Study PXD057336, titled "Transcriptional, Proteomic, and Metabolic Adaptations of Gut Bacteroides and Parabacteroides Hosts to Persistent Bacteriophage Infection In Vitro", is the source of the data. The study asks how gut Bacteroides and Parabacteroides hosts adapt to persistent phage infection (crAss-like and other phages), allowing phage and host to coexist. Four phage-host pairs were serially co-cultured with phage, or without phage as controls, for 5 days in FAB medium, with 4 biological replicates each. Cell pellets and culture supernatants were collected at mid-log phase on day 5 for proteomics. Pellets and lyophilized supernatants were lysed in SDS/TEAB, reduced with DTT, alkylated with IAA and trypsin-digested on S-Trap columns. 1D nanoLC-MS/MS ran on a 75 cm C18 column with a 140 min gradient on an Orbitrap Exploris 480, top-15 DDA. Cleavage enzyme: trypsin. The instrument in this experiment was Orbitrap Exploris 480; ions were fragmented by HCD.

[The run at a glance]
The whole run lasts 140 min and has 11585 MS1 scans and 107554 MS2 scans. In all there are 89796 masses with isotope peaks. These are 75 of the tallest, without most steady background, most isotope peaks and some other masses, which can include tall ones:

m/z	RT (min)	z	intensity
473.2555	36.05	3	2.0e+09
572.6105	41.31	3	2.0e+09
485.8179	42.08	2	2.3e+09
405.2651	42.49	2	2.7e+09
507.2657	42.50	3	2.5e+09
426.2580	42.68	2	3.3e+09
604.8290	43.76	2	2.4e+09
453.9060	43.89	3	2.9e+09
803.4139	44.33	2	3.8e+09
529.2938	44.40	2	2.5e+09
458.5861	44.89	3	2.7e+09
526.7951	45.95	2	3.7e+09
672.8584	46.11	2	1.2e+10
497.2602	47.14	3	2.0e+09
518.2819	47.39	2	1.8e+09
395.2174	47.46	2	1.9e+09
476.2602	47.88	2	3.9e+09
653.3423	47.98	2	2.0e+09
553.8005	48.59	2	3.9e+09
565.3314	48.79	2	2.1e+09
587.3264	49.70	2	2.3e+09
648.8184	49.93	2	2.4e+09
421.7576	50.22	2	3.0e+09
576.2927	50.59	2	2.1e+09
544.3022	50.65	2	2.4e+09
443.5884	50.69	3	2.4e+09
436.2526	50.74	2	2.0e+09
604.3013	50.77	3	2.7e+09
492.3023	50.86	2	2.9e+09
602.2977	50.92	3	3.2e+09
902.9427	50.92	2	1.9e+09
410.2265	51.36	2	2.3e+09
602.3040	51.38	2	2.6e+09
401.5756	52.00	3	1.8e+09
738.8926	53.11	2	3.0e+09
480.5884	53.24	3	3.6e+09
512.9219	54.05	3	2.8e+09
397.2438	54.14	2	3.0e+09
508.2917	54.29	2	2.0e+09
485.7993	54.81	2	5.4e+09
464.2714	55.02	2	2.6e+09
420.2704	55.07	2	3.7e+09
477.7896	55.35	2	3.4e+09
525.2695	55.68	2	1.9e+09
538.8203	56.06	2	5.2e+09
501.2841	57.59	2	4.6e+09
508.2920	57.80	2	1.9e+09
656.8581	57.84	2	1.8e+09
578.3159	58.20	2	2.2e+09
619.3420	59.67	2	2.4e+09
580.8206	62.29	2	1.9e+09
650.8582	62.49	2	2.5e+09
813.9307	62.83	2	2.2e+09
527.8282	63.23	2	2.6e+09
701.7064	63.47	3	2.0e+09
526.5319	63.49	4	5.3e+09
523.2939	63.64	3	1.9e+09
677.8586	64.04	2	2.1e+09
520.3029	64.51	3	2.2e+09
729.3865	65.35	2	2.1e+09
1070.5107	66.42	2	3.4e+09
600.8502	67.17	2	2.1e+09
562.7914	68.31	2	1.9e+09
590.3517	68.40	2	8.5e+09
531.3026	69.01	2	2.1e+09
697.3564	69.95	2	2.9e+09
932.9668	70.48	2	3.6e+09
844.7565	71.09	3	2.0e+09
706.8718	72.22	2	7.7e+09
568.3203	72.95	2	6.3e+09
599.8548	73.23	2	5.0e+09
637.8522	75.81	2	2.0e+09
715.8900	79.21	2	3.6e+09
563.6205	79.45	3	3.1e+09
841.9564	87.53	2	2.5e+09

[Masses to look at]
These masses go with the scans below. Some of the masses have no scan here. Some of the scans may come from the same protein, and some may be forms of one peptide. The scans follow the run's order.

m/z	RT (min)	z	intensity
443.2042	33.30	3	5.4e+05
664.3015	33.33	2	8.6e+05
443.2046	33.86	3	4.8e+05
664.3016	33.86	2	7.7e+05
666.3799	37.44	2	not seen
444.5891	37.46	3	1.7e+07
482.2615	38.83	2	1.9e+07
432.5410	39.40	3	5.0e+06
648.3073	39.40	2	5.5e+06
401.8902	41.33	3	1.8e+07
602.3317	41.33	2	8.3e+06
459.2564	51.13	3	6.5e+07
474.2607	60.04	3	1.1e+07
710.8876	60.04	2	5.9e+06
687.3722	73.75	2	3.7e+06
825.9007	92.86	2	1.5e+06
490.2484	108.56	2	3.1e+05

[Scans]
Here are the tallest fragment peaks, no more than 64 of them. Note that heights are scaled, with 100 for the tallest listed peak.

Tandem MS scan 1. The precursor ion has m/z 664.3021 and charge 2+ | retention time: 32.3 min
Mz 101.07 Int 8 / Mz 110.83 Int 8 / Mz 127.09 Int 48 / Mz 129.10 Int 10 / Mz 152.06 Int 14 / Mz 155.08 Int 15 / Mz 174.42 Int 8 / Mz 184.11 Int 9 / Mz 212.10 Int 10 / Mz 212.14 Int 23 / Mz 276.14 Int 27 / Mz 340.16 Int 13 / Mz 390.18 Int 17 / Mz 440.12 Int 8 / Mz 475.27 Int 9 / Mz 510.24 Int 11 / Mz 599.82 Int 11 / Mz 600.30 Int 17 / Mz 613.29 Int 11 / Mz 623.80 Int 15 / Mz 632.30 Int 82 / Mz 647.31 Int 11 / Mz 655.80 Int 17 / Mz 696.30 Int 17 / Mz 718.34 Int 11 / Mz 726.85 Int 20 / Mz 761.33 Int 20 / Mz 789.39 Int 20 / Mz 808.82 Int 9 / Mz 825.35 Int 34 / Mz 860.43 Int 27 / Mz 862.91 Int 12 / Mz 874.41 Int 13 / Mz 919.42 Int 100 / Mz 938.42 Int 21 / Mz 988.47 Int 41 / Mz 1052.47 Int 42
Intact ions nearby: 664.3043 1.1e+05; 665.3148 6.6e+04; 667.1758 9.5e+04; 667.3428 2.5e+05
Top hit: M[Oxidation]KNIEADTSM[Oxidation]R (0.99)
What each peak is: [(919.42, "b8"), (632.30, "b5"), (1052.47, "y9"), (988.47, "y9-CH4SO"), (825.35, "y7"), (276.14, "b2"), (212.14, "b2-CH4SO"), (938.42, "y8"), (390.18, "b3"), (696.30, "y6"), (510.24, "y4")]

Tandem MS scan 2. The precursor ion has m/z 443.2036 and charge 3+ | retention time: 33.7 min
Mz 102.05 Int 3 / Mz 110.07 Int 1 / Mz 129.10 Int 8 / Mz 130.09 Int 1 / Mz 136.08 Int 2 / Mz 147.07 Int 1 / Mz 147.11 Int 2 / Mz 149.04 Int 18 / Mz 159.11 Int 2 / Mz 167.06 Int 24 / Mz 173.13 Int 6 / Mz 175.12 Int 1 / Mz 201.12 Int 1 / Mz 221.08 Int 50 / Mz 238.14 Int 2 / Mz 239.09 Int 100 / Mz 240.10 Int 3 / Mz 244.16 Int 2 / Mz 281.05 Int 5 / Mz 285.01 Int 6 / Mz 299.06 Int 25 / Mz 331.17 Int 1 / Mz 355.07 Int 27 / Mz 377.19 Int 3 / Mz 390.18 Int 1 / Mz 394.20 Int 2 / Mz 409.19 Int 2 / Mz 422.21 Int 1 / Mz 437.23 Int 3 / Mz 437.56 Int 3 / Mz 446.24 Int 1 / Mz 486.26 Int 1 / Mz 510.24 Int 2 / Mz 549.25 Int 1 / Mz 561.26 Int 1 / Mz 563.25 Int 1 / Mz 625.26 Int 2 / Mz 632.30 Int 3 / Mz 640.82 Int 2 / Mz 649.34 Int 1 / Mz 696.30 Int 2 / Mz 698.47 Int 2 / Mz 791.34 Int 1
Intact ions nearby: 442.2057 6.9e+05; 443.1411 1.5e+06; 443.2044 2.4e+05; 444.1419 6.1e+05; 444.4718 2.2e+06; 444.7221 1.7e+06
Same neutral mass as scan 1, at another charge. The peaks in common include scan 1's b3, b5, y4 and y6.
Top hit: M[Oxidation]KNIEADTSM[Oxidation]R (0.90)
What each peak is: [(102.05, "E immonium"), (632.30, "b5"), (696.30, "y6"), (510.24, "y4"), (409.19, "y3"), (625.26, "y5"), (390.18, "b3"), (175.12, "y1"), (446.24, "y4-CH4SO")]

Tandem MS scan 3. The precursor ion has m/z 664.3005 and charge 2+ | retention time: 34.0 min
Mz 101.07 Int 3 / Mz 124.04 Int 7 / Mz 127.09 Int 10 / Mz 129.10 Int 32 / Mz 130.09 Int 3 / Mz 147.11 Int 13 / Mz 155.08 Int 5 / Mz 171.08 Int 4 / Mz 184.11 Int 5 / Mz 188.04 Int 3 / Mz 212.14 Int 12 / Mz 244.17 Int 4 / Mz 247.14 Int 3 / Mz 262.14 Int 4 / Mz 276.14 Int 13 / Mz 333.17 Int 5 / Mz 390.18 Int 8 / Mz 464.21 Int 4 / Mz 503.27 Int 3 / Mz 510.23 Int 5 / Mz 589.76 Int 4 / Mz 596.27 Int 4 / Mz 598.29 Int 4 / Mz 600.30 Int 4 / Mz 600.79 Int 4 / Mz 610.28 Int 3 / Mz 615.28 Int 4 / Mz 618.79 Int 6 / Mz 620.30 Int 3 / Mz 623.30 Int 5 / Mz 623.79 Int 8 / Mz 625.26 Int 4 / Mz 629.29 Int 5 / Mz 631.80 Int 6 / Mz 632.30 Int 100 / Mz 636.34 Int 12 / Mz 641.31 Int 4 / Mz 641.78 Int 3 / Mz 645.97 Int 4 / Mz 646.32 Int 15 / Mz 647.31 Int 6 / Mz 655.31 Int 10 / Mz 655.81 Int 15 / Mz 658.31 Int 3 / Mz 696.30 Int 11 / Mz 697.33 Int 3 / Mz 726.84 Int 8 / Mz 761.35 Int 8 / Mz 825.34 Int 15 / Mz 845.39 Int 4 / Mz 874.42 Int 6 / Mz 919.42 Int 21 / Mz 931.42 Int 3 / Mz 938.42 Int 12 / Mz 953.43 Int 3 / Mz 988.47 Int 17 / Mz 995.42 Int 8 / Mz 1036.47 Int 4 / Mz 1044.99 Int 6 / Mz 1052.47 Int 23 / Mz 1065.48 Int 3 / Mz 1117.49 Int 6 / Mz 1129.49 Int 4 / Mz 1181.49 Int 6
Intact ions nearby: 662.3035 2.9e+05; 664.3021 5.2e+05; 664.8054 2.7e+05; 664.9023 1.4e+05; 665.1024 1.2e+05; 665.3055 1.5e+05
The same neutral mass as scan 2, in a different charge state and at about the same time. Recurring here: scan 2's b3, b5, y4, y5 and y6.
Top hit: M[Oxidation]KNIEADTSM[Oxidation]R (0.99)
What each peak is: [(632.30, "b5"), (1052.47, "y9"), (919.42, "b8"), (988.47, "y9-CH4SO"), (825.34, "y7"), (655.81, "precursor-H2O++ iso1"), (276.14, "b2"), (212.14, "b2-CH4SO"), (938.42, "y8"), (696.30, "y6"), (655.31, "precursor-H2O++"), (390.18, "b3"), (761.35, "y7-CH4SO"), (874.42, "y8-CH4SO"), (510.23, "y4"), (615.28, "b5-NH3"), (625.26, "y5"), (503.27, "b4")]

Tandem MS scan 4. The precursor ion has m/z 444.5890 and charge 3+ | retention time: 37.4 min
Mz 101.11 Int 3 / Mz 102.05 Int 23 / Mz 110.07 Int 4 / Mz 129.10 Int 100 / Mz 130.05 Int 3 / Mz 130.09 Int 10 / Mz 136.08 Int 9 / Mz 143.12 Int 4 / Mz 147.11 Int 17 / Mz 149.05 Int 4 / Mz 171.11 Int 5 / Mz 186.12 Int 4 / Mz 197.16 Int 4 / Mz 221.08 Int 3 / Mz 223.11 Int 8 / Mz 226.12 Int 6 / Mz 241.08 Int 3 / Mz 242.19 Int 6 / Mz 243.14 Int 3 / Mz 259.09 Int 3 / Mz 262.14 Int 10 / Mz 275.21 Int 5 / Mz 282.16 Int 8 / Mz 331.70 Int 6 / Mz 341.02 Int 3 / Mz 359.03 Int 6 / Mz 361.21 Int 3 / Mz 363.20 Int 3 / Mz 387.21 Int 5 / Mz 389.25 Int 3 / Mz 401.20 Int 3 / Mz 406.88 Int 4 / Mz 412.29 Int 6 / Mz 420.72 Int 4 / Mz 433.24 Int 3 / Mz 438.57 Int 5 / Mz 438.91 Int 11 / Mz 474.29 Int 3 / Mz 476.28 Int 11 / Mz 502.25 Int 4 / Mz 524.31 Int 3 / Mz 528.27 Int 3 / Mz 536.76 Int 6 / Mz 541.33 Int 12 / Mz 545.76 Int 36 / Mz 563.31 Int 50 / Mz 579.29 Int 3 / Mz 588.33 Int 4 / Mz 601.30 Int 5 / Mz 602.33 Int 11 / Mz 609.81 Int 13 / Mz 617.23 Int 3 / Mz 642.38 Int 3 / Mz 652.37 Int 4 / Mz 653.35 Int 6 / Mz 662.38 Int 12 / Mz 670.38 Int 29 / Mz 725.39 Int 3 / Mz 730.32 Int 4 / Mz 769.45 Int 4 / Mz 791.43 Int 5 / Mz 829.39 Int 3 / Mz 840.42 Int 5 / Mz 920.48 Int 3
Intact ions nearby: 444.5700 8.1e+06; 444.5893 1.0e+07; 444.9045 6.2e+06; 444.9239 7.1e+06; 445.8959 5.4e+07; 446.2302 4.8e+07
Top hit: KLGLEEVSSNKK (0.99)
What each peak is: [(129.10, "y1-H2O"), (563.31, "y5"), (670.38, "b6"), (102.05, "E immonium"), (147.11, "y1"), (541.33, "b5"), (662.38, "y6"), (602.33, "y11++"), (438.91, "precursor-NH3+++"), (476.28, "y4"), (130.09, "y1-NH3"), (282.16, "y5++"), (412.29, "b4"), (653.35, "b6-NH3"), (331.70, "y6++"), (242.19, "b2"), (791.43, "y7"), (275.21, "y2"), (387.21, "y7-H2O++"), (171.11, "internal-LG"), (143.12, "internal-LG-CO"), (769.45, "b7"), (652.37, "b6-H2O"), (642.38, "a6"), (524.31, "b5-NH3"), (920.48, "y8"), (243.14, "internal-NK"), (241.08, "internal-EE-H2O"), (101.11, "a1"), (259.09, "internal-EE"), (389.25, "y3")]
Another precursor seems to contribute: LKSYDHNLVDK [z=3] - y2 262.14, y3 361.21, y4 474.29, y5 588.33, y6 725.39, y7 840.42

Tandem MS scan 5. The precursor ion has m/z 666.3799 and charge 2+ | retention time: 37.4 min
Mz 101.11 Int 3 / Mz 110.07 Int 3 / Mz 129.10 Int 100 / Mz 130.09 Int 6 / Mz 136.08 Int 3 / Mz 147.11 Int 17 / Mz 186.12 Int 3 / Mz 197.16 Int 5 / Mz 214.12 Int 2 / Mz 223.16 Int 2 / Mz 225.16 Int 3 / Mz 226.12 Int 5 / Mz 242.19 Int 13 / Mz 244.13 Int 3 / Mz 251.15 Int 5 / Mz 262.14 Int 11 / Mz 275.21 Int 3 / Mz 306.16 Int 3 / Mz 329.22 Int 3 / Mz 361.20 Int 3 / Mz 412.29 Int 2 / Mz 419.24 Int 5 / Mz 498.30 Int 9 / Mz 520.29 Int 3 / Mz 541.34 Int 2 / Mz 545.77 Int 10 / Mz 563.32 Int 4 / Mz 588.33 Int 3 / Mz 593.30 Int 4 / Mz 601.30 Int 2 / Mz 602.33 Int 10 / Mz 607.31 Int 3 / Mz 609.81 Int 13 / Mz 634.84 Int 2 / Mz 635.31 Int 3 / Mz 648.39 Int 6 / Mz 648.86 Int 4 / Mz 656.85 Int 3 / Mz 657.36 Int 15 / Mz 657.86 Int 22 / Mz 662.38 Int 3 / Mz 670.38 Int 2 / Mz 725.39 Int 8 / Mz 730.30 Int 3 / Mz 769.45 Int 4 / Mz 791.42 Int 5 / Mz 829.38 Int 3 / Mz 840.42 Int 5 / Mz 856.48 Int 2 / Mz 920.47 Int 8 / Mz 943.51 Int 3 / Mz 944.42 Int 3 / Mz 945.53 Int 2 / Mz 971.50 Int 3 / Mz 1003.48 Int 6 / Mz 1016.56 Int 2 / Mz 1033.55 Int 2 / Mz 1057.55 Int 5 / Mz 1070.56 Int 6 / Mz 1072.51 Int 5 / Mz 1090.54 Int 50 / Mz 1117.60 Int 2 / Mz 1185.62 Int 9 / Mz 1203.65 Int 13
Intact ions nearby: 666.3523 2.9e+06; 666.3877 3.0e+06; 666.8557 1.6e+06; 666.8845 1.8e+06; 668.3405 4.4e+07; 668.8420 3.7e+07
The same neutral mass as scan 4, in a different charge state and at about the same time. Recurring here: that scan's b7, y1, y2, y5, y6, y7, y8 and y11++.
Top hit: KLGLEEVSSNKK (0.99)
What each peak is: [(129.10, "y1-H2O"), (657.86, "precursor-NH3++"), (147.11, "y1"), (242.19, "b2"), (1203.65, "y11"), (602.33, "y11++"), (920.47, "y8"), (130.09, "y1-NH3"), (1057.55, "b10"), (791.42, "y7"), (563.32, "y5"), (769.45, "b7"), (943.51, "b9"), (662.38, "y6"), (101.11, "a1"), (275.21, "y2"), (225.16, "b2-NH3"), (856.48, "b8"), (1033.55, "y9"), (670.38, "b6"), (541.34, "b5"), (412.29, "b4")]
Another precursor seems to contribute: LKSYDHNLVDK [z=2] - y2 262.14, b3 329.22, y5 588.33, b5 607.31, y6 725.39, y7 840.42, b8 971.50, y8 1003.48, b9 1070.56

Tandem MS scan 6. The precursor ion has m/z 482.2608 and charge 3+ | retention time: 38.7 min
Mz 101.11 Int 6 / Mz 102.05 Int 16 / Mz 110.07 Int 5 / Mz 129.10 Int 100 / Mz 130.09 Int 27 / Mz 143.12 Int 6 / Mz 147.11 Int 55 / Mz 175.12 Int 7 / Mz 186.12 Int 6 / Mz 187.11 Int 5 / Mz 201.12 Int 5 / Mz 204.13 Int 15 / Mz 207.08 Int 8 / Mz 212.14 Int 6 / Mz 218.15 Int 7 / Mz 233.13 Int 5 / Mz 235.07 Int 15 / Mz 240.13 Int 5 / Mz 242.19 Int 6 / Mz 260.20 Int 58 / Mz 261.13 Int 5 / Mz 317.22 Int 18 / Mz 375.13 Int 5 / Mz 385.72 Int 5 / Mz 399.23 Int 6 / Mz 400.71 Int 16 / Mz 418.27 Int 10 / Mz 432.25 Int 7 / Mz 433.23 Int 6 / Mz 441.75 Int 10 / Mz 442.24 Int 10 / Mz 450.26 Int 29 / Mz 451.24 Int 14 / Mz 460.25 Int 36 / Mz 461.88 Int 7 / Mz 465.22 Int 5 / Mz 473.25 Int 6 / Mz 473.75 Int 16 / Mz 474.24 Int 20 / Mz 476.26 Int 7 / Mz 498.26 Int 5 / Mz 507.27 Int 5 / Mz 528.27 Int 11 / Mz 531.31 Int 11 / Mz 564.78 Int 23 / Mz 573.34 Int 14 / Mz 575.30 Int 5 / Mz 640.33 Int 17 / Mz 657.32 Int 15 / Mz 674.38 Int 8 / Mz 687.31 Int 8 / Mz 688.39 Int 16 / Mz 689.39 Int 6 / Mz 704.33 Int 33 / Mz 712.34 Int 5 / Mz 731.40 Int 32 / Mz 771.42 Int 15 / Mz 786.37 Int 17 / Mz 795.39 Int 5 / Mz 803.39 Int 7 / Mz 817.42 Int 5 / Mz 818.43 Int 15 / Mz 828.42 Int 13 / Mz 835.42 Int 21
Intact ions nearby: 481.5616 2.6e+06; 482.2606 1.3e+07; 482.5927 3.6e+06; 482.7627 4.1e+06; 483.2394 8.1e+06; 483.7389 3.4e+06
Top hit: RIEEEEKVDIGK (0.99)
What each peak is: [(129.10, "y1-H2O"), (147.11, "y1"), (130.09, "y1-NH3"), (564.78, "b9++"), (317.22, "y3"), (786.37, "b6"), (102.05, "E immonium"), (657.32, "b5"), (204.13, "y2"), (771.42, "y7-NH3"), (528.27, "b4"), (531.31, "y5"), (432.25, "y4"), (476.26, "precursor-H2O+++"), (101.11, "K immonium"), (186.12, "y2-H2O"), (399.23, "b3"), (507.27, "b8++"), (385.72, "y7-H2O++"), (187.11, "y2-NH3"), (498.26, "b8-H2O++")]
Another precursor seems to contribute: M[Oxidation]SGTIGVER [z=2] - y1 175.12, b2 235.07, y4 460.25, y5 573.34, y6 674.38, y7 731.40, y8 818.43

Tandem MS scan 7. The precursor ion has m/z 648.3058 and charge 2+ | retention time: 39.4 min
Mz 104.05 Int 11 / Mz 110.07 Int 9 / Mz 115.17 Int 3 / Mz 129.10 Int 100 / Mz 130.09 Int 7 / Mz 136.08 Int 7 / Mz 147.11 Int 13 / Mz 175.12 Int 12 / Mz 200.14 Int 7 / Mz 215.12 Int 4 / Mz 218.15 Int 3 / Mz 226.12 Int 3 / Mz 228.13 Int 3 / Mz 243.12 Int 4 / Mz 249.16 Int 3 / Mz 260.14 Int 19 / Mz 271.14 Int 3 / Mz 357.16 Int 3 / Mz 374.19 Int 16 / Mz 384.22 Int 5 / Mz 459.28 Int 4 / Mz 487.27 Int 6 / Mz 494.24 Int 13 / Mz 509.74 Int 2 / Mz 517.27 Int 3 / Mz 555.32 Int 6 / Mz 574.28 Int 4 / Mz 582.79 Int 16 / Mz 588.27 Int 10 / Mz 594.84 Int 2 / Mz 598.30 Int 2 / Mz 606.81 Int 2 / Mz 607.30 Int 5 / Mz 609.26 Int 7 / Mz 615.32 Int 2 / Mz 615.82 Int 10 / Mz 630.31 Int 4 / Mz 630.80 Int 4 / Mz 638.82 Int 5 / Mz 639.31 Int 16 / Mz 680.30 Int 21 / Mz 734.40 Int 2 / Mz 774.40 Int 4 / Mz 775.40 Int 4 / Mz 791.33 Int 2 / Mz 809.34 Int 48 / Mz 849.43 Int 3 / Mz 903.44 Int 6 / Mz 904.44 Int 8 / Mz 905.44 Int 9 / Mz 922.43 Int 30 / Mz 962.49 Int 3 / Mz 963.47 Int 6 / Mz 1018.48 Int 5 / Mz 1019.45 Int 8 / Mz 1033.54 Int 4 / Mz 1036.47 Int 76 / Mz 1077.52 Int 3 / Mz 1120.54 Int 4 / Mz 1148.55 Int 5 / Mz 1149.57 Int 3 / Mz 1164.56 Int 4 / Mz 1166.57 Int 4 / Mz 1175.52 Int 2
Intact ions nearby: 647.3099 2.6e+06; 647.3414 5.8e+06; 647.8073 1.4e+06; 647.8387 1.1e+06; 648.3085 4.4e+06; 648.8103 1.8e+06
Top hit: MKNIEADTSMR (0.99)
What each peak is: [(1036.47, "y9"), (809.34, "y7"), (922.43, "y8"), (680.30, "y6"), (260.14, "b2"), (582.79, "y10++"), (374.19, "b3"), (494.24, "y4"), (175.12, "y1"), (104.05, "M immonium"), (1019.45, "y9-NH3"), (609.26, "y5"), (200.14, "internal-NI-CO"), (487.27, "b4"), (459.28, "a4"), (1164.56, "y10"), (243.12, "b2-NH3"), (357.16, "b3-NH3"), (228.13, "internal-NI"), (791.33, "y7-H2O"), (598.30, "b5-H2O")]

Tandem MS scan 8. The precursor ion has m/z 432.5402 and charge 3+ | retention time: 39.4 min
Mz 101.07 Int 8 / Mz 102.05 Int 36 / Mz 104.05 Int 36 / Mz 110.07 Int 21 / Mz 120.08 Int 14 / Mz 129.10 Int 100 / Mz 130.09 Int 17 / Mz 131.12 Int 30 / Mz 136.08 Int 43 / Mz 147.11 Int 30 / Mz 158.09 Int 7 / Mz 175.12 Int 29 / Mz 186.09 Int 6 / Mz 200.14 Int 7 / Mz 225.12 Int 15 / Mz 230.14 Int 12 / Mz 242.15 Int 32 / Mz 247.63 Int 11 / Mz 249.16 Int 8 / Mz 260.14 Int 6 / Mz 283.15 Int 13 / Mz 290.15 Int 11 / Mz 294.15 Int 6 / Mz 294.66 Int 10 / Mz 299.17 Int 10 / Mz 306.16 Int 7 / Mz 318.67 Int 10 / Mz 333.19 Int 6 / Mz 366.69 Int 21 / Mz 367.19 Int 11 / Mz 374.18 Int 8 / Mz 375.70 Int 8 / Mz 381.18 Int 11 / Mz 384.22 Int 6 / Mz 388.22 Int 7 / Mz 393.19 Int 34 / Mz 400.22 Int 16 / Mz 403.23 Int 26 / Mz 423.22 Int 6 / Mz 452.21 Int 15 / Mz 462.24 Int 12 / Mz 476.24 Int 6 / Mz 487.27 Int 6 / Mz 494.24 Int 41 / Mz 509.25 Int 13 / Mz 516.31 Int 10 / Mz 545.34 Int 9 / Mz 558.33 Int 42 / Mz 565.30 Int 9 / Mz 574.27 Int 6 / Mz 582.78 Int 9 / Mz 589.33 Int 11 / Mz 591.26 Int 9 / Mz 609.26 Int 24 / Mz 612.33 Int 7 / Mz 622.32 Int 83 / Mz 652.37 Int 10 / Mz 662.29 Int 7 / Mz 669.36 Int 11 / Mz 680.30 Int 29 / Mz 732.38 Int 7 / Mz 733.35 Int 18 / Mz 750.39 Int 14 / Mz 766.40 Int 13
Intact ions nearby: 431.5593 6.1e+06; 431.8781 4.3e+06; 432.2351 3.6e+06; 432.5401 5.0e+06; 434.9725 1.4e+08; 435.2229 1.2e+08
The same neutral mass as scan 7, in a different charge state and at about the same time. Shared peaks include scan 7's b2, b3, b4, y1, y4, y5, y6 and y10++.
Top hit: MKNIEADTSMR (0.99)
What each peak is: [(494.24, "y4"), (102.05, "E immonium"), (104.05, "M immonium"), (393.19, "y3"), (175.12, "y1"), (680.30, "y6"), (609.26, "y5"), (452.21, "b8++"), (247.63, "y4++"), (591.26, "y5-H2O"), (582.78, "y10++"), (374.18, "b3"), (662.29, "y6-H2O"), (306.16, "y2"), (158.09, "y1-NH3"), (487.27, "b4"), (574.27, "y10-NH3++"), (260.14, "b2")]

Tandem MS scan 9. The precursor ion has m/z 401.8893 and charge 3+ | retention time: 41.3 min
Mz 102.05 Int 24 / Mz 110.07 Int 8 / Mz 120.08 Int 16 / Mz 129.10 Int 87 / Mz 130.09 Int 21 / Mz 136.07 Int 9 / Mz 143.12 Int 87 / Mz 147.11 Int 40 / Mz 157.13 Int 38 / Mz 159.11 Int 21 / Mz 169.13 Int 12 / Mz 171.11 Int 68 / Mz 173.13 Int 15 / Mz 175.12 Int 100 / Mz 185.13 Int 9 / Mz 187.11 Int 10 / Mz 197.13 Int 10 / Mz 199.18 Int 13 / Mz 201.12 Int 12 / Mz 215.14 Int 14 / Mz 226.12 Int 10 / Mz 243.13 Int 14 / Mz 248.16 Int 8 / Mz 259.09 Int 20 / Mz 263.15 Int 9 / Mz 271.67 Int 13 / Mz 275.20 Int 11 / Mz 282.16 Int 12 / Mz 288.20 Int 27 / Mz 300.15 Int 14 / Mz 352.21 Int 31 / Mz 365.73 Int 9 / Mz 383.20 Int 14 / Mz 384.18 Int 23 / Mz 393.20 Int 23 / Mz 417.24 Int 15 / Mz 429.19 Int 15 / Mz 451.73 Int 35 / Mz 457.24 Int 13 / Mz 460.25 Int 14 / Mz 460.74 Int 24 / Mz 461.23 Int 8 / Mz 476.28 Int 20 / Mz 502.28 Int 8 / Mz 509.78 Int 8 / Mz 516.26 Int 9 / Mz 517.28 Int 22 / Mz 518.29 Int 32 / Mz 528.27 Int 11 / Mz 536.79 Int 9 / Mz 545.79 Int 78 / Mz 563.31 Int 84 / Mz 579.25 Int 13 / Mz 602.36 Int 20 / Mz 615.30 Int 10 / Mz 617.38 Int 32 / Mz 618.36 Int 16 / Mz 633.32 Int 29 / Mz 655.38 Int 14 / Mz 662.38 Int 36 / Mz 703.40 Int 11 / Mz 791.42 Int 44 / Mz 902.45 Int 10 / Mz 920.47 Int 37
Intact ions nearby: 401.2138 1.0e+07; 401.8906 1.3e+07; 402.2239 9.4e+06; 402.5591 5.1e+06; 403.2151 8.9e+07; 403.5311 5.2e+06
Against scan 4, the neutral mass is about 128.10 Da lighter. Shared peaks include that scan's y1, y2, y4, y5, y5++, y6, y7 and y8.
Top hit: LGLEEVSSNKK (0.99)
What each peak is: [(143.12, "a2"), (129.10, "y1-H2O"), (563.31, "y5"), (545.79, "y10++"), (171.11, "b2"), (791.42, "y7"), (147.11, "y1"), (920.47, "y8"), (662.38, "y6"), (451.73, "y8-H2O++"), (460.74, "y8++"), (102.05, "E immonium"), (517.28, "y9++"), (159.11, "internal-VS-CO"), (130.09, "y1-NH3"), (476.28, "y4"), (259.09, "internal-EE"), (429.19, "internal-GLEE"), (215.14, "internal-LE-CO"), (300.15, "internal-GLE"), (243.13, "internal-LE"), (282.16, "y5++"), (275.20, "y2"), (187.11, "internal-VS"), (536.79, "y10-H2O++")]

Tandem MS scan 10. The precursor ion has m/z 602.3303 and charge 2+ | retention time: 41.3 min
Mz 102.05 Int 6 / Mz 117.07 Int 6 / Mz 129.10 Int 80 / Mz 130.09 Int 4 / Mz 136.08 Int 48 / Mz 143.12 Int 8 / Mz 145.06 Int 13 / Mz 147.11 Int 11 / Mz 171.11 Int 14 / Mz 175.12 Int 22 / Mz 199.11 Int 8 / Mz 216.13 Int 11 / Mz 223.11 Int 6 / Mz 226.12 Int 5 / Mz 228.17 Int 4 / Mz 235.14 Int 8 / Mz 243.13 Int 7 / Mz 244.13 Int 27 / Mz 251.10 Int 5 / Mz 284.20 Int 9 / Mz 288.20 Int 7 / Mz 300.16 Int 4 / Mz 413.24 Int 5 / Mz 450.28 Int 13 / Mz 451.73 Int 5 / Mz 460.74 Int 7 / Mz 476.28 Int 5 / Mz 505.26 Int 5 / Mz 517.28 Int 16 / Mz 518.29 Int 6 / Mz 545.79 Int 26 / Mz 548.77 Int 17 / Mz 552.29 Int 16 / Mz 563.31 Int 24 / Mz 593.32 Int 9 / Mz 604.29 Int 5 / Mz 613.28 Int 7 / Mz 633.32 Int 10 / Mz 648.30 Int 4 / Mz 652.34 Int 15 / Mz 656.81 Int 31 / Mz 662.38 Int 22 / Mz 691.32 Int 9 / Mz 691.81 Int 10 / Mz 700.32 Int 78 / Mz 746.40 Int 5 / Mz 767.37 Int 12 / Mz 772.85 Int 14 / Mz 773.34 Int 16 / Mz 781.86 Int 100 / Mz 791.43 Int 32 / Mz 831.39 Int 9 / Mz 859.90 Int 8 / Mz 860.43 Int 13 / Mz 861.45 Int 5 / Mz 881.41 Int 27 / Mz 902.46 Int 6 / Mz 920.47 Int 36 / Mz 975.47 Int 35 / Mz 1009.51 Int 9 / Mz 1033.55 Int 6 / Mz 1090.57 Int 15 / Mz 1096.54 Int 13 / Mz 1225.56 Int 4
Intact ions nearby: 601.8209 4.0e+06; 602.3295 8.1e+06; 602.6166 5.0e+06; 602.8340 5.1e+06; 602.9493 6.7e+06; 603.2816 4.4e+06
The same neutral mass as scan 9, in a different charge state and at about the same time. Recurring here: scan 9's y4, y5, y6, y7, y8, y8++, y9++ and y10++.
Top hit: LGLEEVSSNKK (0.99)
What each peak is: [(129.10, "y1-H2O"), (920.47, "y8"), (791.43, "y7"), (545.79, "y10++"), (563.31, "y5"), (662.38, "y6"), (517.28, "y9++"), (1090.57, "y10"), (171.11, "b2"), (147.11, "y1"), (593.32, "precursor-H2O++"), (284.20, "b3"), (143.12, "a2"), (460.74, "y8++"), (1033.55, "y9"), (902.46, "y8-H2O"), (102.05, "E immonium"), (413.24, "b4"), (476.28, "y4"), (451.73, "y8-H2O++"), (130.09, "y1-NH3"), (300.16, "internal-GLE")]
Another precursor seems to contribute: VKDNIDTELR [z=2] - y1 175.12, b2 228.17, y2 288.20, y4 518.29, y5 633.32, y6 746.40, y8 975.47

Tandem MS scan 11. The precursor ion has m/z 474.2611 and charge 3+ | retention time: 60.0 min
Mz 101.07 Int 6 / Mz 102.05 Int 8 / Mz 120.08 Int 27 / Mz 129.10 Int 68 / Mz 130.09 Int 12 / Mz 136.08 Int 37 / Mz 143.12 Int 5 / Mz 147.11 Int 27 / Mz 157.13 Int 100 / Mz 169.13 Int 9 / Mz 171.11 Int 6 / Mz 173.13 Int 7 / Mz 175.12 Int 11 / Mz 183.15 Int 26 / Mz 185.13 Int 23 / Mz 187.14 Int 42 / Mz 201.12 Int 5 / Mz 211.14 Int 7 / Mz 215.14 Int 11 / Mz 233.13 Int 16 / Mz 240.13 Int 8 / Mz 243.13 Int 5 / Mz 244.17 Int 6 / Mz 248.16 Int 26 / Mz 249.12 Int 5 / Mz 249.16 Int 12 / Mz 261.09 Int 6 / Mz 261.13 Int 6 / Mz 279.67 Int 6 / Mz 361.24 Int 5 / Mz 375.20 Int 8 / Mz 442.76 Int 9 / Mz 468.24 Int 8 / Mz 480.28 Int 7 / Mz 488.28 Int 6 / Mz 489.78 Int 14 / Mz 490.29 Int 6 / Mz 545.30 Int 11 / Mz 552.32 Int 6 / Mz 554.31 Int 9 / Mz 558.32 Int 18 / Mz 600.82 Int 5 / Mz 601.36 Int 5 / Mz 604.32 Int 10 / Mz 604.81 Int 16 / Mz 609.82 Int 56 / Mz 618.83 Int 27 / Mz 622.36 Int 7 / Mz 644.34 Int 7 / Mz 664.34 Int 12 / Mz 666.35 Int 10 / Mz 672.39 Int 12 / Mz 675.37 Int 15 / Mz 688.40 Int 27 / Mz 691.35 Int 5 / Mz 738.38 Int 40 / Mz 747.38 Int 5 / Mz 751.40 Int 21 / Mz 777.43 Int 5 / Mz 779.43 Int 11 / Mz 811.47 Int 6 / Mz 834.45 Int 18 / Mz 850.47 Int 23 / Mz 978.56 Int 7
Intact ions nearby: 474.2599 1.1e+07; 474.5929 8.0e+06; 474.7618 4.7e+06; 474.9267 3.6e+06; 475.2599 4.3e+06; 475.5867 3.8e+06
Top hit: ALEEKVENFITK (0.99)
What each peak is: [(157.13, "a2"), (129.10, "y1-H2O"), (609.82, "y10-H2O++"), (187.14, "internal-IT-CO"), (120.08, "F immonium"), (618.83, "y10++"), (147.11, "y1"), (248.16, "y2"), (850.47, "y7"), (185.13, "b2"), (751.40, "y6"), (675.37, "y11++"), (489.78, "y8++"), (130.09, "y1-NH3"), (215.14, "internal-IT"), (545.30, "y9-H2O++"), (554.31, "y9++"), (102.05, "E immonium"), (375.20, "internal-NFI"), (978.56, "y8"), (622.36, "y5"), (361.24, "y3"), (243.13, "internal-LE")]

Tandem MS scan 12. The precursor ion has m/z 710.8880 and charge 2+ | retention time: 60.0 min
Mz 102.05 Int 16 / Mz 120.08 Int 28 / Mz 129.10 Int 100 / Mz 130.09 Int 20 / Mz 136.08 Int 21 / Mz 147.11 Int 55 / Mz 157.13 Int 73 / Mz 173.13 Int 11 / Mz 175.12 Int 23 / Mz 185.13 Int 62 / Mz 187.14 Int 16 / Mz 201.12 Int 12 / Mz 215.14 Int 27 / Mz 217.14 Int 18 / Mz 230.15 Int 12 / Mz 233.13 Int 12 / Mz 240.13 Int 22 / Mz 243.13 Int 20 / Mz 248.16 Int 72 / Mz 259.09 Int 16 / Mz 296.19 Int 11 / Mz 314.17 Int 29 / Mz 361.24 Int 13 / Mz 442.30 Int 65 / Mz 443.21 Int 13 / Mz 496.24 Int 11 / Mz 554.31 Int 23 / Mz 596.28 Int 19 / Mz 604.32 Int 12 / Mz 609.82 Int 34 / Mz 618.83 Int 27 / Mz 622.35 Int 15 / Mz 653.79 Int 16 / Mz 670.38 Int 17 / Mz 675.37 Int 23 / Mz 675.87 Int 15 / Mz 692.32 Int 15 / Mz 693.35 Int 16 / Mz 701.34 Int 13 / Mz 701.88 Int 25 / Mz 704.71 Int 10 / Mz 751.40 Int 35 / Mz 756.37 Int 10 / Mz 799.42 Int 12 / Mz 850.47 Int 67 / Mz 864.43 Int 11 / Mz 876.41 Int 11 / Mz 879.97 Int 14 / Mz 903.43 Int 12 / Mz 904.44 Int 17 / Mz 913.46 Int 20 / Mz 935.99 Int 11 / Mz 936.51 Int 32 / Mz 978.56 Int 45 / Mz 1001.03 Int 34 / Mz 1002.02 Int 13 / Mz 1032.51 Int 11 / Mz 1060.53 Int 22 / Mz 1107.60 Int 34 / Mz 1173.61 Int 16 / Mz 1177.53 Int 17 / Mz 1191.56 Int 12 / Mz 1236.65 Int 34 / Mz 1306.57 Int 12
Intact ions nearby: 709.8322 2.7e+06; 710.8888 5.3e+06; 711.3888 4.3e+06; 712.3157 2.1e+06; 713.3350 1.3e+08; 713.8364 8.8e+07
The same neutral mass as scan 11, in a different charge state and at about the same time. Recurring here: that scan's y3, y5, y6, y7, y8, y9++, y10++ and y11++.
Top hit: ALEEKVENFITK (0.99)
What each peak is: [(129.10, "y1-H2O"), (157.13, "a2"), (248.16, "y2"), (850.47, "y7"), (185.13, "b2"), (147.11, "y1"), (978.56, "y8"), (751.40, "y6"), (1236.65, "y10"), (1107.60, "y9"), (609.82, "y10-H2O++"), (314.17, "b3"), (120.08, "F immonium"), (618.83, "y10++"), (215.14, "internal-IT"), (701.88, "precursor-H2O++"), (675.37, "y11++"), (554.31, "y9++"), (1060.53, "b9"), (243.13, "internal-LE"), (913.46, "b8"), (130.09, "y1-NH3"), (670.38, "b6"), (102.05, "E immonium"), (187.14, "internal-IT-CO"), (1173.61, "b10"), (259.09, "internal-EE"), (622.35, "y5"), (443.21, "b4"), (361.24, "y3"), (230.15, "y2-H2O"), (799.42, "b7")]

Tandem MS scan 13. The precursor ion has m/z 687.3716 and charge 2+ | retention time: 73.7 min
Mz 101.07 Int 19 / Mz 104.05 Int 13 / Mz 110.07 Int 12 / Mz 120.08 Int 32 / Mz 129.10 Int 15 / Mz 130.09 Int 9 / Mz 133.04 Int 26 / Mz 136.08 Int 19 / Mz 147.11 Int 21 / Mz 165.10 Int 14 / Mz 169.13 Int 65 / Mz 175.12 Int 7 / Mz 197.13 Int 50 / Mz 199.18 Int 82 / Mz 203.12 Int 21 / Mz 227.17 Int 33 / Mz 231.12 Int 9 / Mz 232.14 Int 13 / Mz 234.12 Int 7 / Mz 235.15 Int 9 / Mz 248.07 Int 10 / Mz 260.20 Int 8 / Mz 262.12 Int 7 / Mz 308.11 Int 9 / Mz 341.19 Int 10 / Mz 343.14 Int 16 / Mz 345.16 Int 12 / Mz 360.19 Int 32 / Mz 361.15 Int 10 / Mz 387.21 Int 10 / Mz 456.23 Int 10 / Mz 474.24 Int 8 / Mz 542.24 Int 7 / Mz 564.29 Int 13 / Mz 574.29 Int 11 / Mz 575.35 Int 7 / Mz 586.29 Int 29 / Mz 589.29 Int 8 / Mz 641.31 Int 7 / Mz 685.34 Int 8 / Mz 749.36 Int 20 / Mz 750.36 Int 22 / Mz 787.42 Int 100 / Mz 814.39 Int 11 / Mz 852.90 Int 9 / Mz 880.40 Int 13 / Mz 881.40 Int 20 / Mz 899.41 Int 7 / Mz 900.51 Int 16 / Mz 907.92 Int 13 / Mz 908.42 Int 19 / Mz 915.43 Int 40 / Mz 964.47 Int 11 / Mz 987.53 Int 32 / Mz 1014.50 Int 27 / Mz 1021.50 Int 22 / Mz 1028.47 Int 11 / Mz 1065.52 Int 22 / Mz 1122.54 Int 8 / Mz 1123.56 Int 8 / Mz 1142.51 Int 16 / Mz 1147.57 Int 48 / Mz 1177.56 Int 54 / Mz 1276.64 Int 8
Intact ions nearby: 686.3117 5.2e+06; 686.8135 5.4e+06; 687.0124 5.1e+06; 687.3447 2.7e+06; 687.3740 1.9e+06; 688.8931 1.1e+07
Top hit: LLC[Carbamidomethyl]SLPDSELVK (0.99)
What each peak is: [(787.42, "y7"), (199.18, "a2"), (1147.57, "y10"), (227.17, "b2"), (987.53, "y9"), (133.04, "C(cam) immonium"), (147.11, "y1"), (900.51, "y8"), (129.10, "y1-H2O"), (574.29, "y10++"), (387.21, "b3"), (456.23, "b4-H2O"), (130.09, "y1-NH3"), (474.24, "b4"), (575.35, "y5"), (641.31, "internal-PDSELV")]
Another precursor seems to contribute: MVNFMYPAADGR [z=2] - y1 175.12, b2 231.12, y2 232.14, b3 345.16, y6 586.29, y7 749.36, y8 880.40

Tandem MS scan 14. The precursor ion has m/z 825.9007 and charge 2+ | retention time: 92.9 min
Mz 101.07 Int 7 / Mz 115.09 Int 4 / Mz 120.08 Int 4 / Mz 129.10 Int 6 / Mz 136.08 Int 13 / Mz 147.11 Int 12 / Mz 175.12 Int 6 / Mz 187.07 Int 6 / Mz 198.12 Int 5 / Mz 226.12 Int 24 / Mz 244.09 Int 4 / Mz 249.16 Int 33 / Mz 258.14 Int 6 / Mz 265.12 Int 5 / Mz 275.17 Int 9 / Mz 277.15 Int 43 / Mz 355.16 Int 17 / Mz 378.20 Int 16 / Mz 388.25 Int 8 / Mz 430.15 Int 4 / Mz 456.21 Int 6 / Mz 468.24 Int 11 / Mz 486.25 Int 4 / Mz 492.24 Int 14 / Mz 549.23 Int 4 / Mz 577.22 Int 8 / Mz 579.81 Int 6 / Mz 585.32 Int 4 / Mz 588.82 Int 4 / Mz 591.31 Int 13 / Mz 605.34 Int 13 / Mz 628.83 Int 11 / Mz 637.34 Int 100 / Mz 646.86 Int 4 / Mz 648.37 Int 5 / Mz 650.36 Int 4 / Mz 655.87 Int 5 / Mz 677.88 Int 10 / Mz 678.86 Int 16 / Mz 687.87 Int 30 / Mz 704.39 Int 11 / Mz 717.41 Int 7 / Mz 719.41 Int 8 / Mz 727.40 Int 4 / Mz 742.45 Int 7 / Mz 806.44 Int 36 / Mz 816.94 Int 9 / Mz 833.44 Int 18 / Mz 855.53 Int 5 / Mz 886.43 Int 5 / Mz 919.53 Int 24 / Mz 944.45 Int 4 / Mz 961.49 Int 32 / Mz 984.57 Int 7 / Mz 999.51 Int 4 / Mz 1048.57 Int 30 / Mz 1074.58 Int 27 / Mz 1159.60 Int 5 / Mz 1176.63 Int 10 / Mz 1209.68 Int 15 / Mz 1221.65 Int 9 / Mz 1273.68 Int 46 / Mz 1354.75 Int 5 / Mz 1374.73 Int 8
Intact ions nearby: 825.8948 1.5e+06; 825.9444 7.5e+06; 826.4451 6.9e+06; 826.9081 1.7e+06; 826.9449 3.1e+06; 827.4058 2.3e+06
Top hit: ADENFLQEIVTTDR (0.99)
What each peak is: [(961.49, "y8"), (1074.58, "y9"), (833.44, "y7"), (492.24, "y4"), (591.31, "y5"), (704.39, "y6"), (1221.65, "y10"), (577.22, "b5"), (101.07, "Q immonium"), (187.07, "b2"), (175.12, "y1"), (120.08, "F immonium"), (549.23, "a5")]
Another precursor seems to contribute: LYTPQEISAM[Oxidation]ILQK [z=2] - y1 147.11, y2 275.17, b2 277.15, b3 378.20, y3 388.25, y5 648.37, y6 719.41, y7 806.44, y8 919.53, y9 1048.57, y10 1176.63, y11 1273.68, y12 1374.73

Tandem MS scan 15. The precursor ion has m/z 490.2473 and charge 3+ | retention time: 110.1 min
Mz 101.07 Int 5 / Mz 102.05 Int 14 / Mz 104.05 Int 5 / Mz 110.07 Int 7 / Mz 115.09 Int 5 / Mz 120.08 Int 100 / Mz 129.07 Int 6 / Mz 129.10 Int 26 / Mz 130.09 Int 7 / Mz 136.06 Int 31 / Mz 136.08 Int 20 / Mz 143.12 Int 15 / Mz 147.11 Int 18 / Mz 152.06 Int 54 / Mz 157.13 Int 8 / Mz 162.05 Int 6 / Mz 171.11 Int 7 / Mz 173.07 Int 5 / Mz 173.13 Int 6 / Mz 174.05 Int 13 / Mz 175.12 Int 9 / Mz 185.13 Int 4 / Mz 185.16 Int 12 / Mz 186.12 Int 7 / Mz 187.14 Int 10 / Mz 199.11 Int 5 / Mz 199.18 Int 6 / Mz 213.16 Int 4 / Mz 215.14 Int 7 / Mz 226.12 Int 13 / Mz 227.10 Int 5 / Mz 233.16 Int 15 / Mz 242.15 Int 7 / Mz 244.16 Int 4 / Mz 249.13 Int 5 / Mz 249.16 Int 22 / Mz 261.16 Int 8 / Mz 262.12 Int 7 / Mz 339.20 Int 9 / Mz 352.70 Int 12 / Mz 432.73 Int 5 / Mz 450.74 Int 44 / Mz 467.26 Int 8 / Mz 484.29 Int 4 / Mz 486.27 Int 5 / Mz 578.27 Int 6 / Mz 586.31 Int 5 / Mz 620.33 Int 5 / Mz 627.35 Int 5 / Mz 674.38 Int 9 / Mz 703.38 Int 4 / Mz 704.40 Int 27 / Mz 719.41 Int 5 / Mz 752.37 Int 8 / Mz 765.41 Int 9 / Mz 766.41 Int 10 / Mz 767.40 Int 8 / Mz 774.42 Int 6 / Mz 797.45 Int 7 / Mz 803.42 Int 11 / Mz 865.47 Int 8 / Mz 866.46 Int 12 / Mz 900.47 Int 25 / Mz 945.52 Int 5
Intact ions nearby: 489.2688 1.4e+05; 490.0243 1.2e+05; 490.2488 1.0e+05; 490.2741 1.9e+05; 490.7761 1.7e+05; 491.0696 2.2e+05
Top hit: unknown
Several fragments fit a peptide of similar m/z: FGGKLEAAIGIPEEELRK [z=4] - y1 147.11, b3 262.12, y5 674.38, b7 703.38, b8 774.42, y6 803.42, y7 900.47

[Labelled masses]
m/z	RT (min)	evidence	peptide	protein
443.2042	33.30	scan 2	M[Oxidation]KNIEADTSM[Oxidation]R	floA
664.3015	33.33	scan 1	M[Oxidation]KNIEADTSM[Oxidation]R	floA
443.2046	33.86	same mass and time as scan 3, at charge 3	M[Oxidation]KNIEADTSM[Oxidation]R	floA
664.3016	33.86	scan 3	M[Oxidation]KNIEADTSM[Oxidation]R	floA
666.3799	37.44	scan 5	KLGLEEVSSNKK	Uncharacterized protein (A0A415N0P3)
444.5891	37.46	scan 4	KLGLEEVSSNKK	Uncharacterized protein (A0A415N0P3)
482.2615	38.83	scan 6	RIEEEEKVDIGK	Thiol-disulfide oxidoreductase ResA (A0A6N2QYU4)
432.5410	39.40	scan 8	MKNIEADTSMR	floA
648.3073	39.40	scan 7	MKNIEADTSMR	floA
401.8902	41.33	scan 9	LGLEEVSSNKK	Uncharacterized protein (A0A415N0P3)
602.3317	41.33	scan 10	LGLEEVSSNKK	Uncharacterized protein (A0A415N0P3)
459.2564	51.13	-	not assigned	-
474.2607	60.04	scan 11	ALEEKVENFITK	Thiol-disulfide oxidoreductase ResA (A0A6N2QYU4)
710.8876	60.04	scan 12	ALEEKVENFITK	Thiol-disulfide oxidoreductase ResA (A0A6N2QYU4)
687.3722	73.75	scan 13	LLC[Carbamidomethyl]SLPDSELVK	Uncharacterized protein (A0A415N0P3)
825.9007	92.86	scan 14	ADENFLQEIVTTDR	Uncharacterized protein (A0A415N0P3)
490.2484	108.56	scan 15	not assigned	-

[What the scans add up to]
- Scans 4, 5, 9, 10, 13 and 14: 4 peptides of Uncharacterized protein (DWZ95_19075, A0A415N0P3, Bacteroides intestinalis). These scans cover residues 226-239, 250-261 and 292-303 of its 492 residues.
- Scans 6, 11 and 12: 2 peptides of Thiol-disulfide oxidoreductase ResA (resA_2, A0A6N2QYU4, Bacteroides intestinalis). These scans cover residues 133-144 and 193-204 of its 344 residues.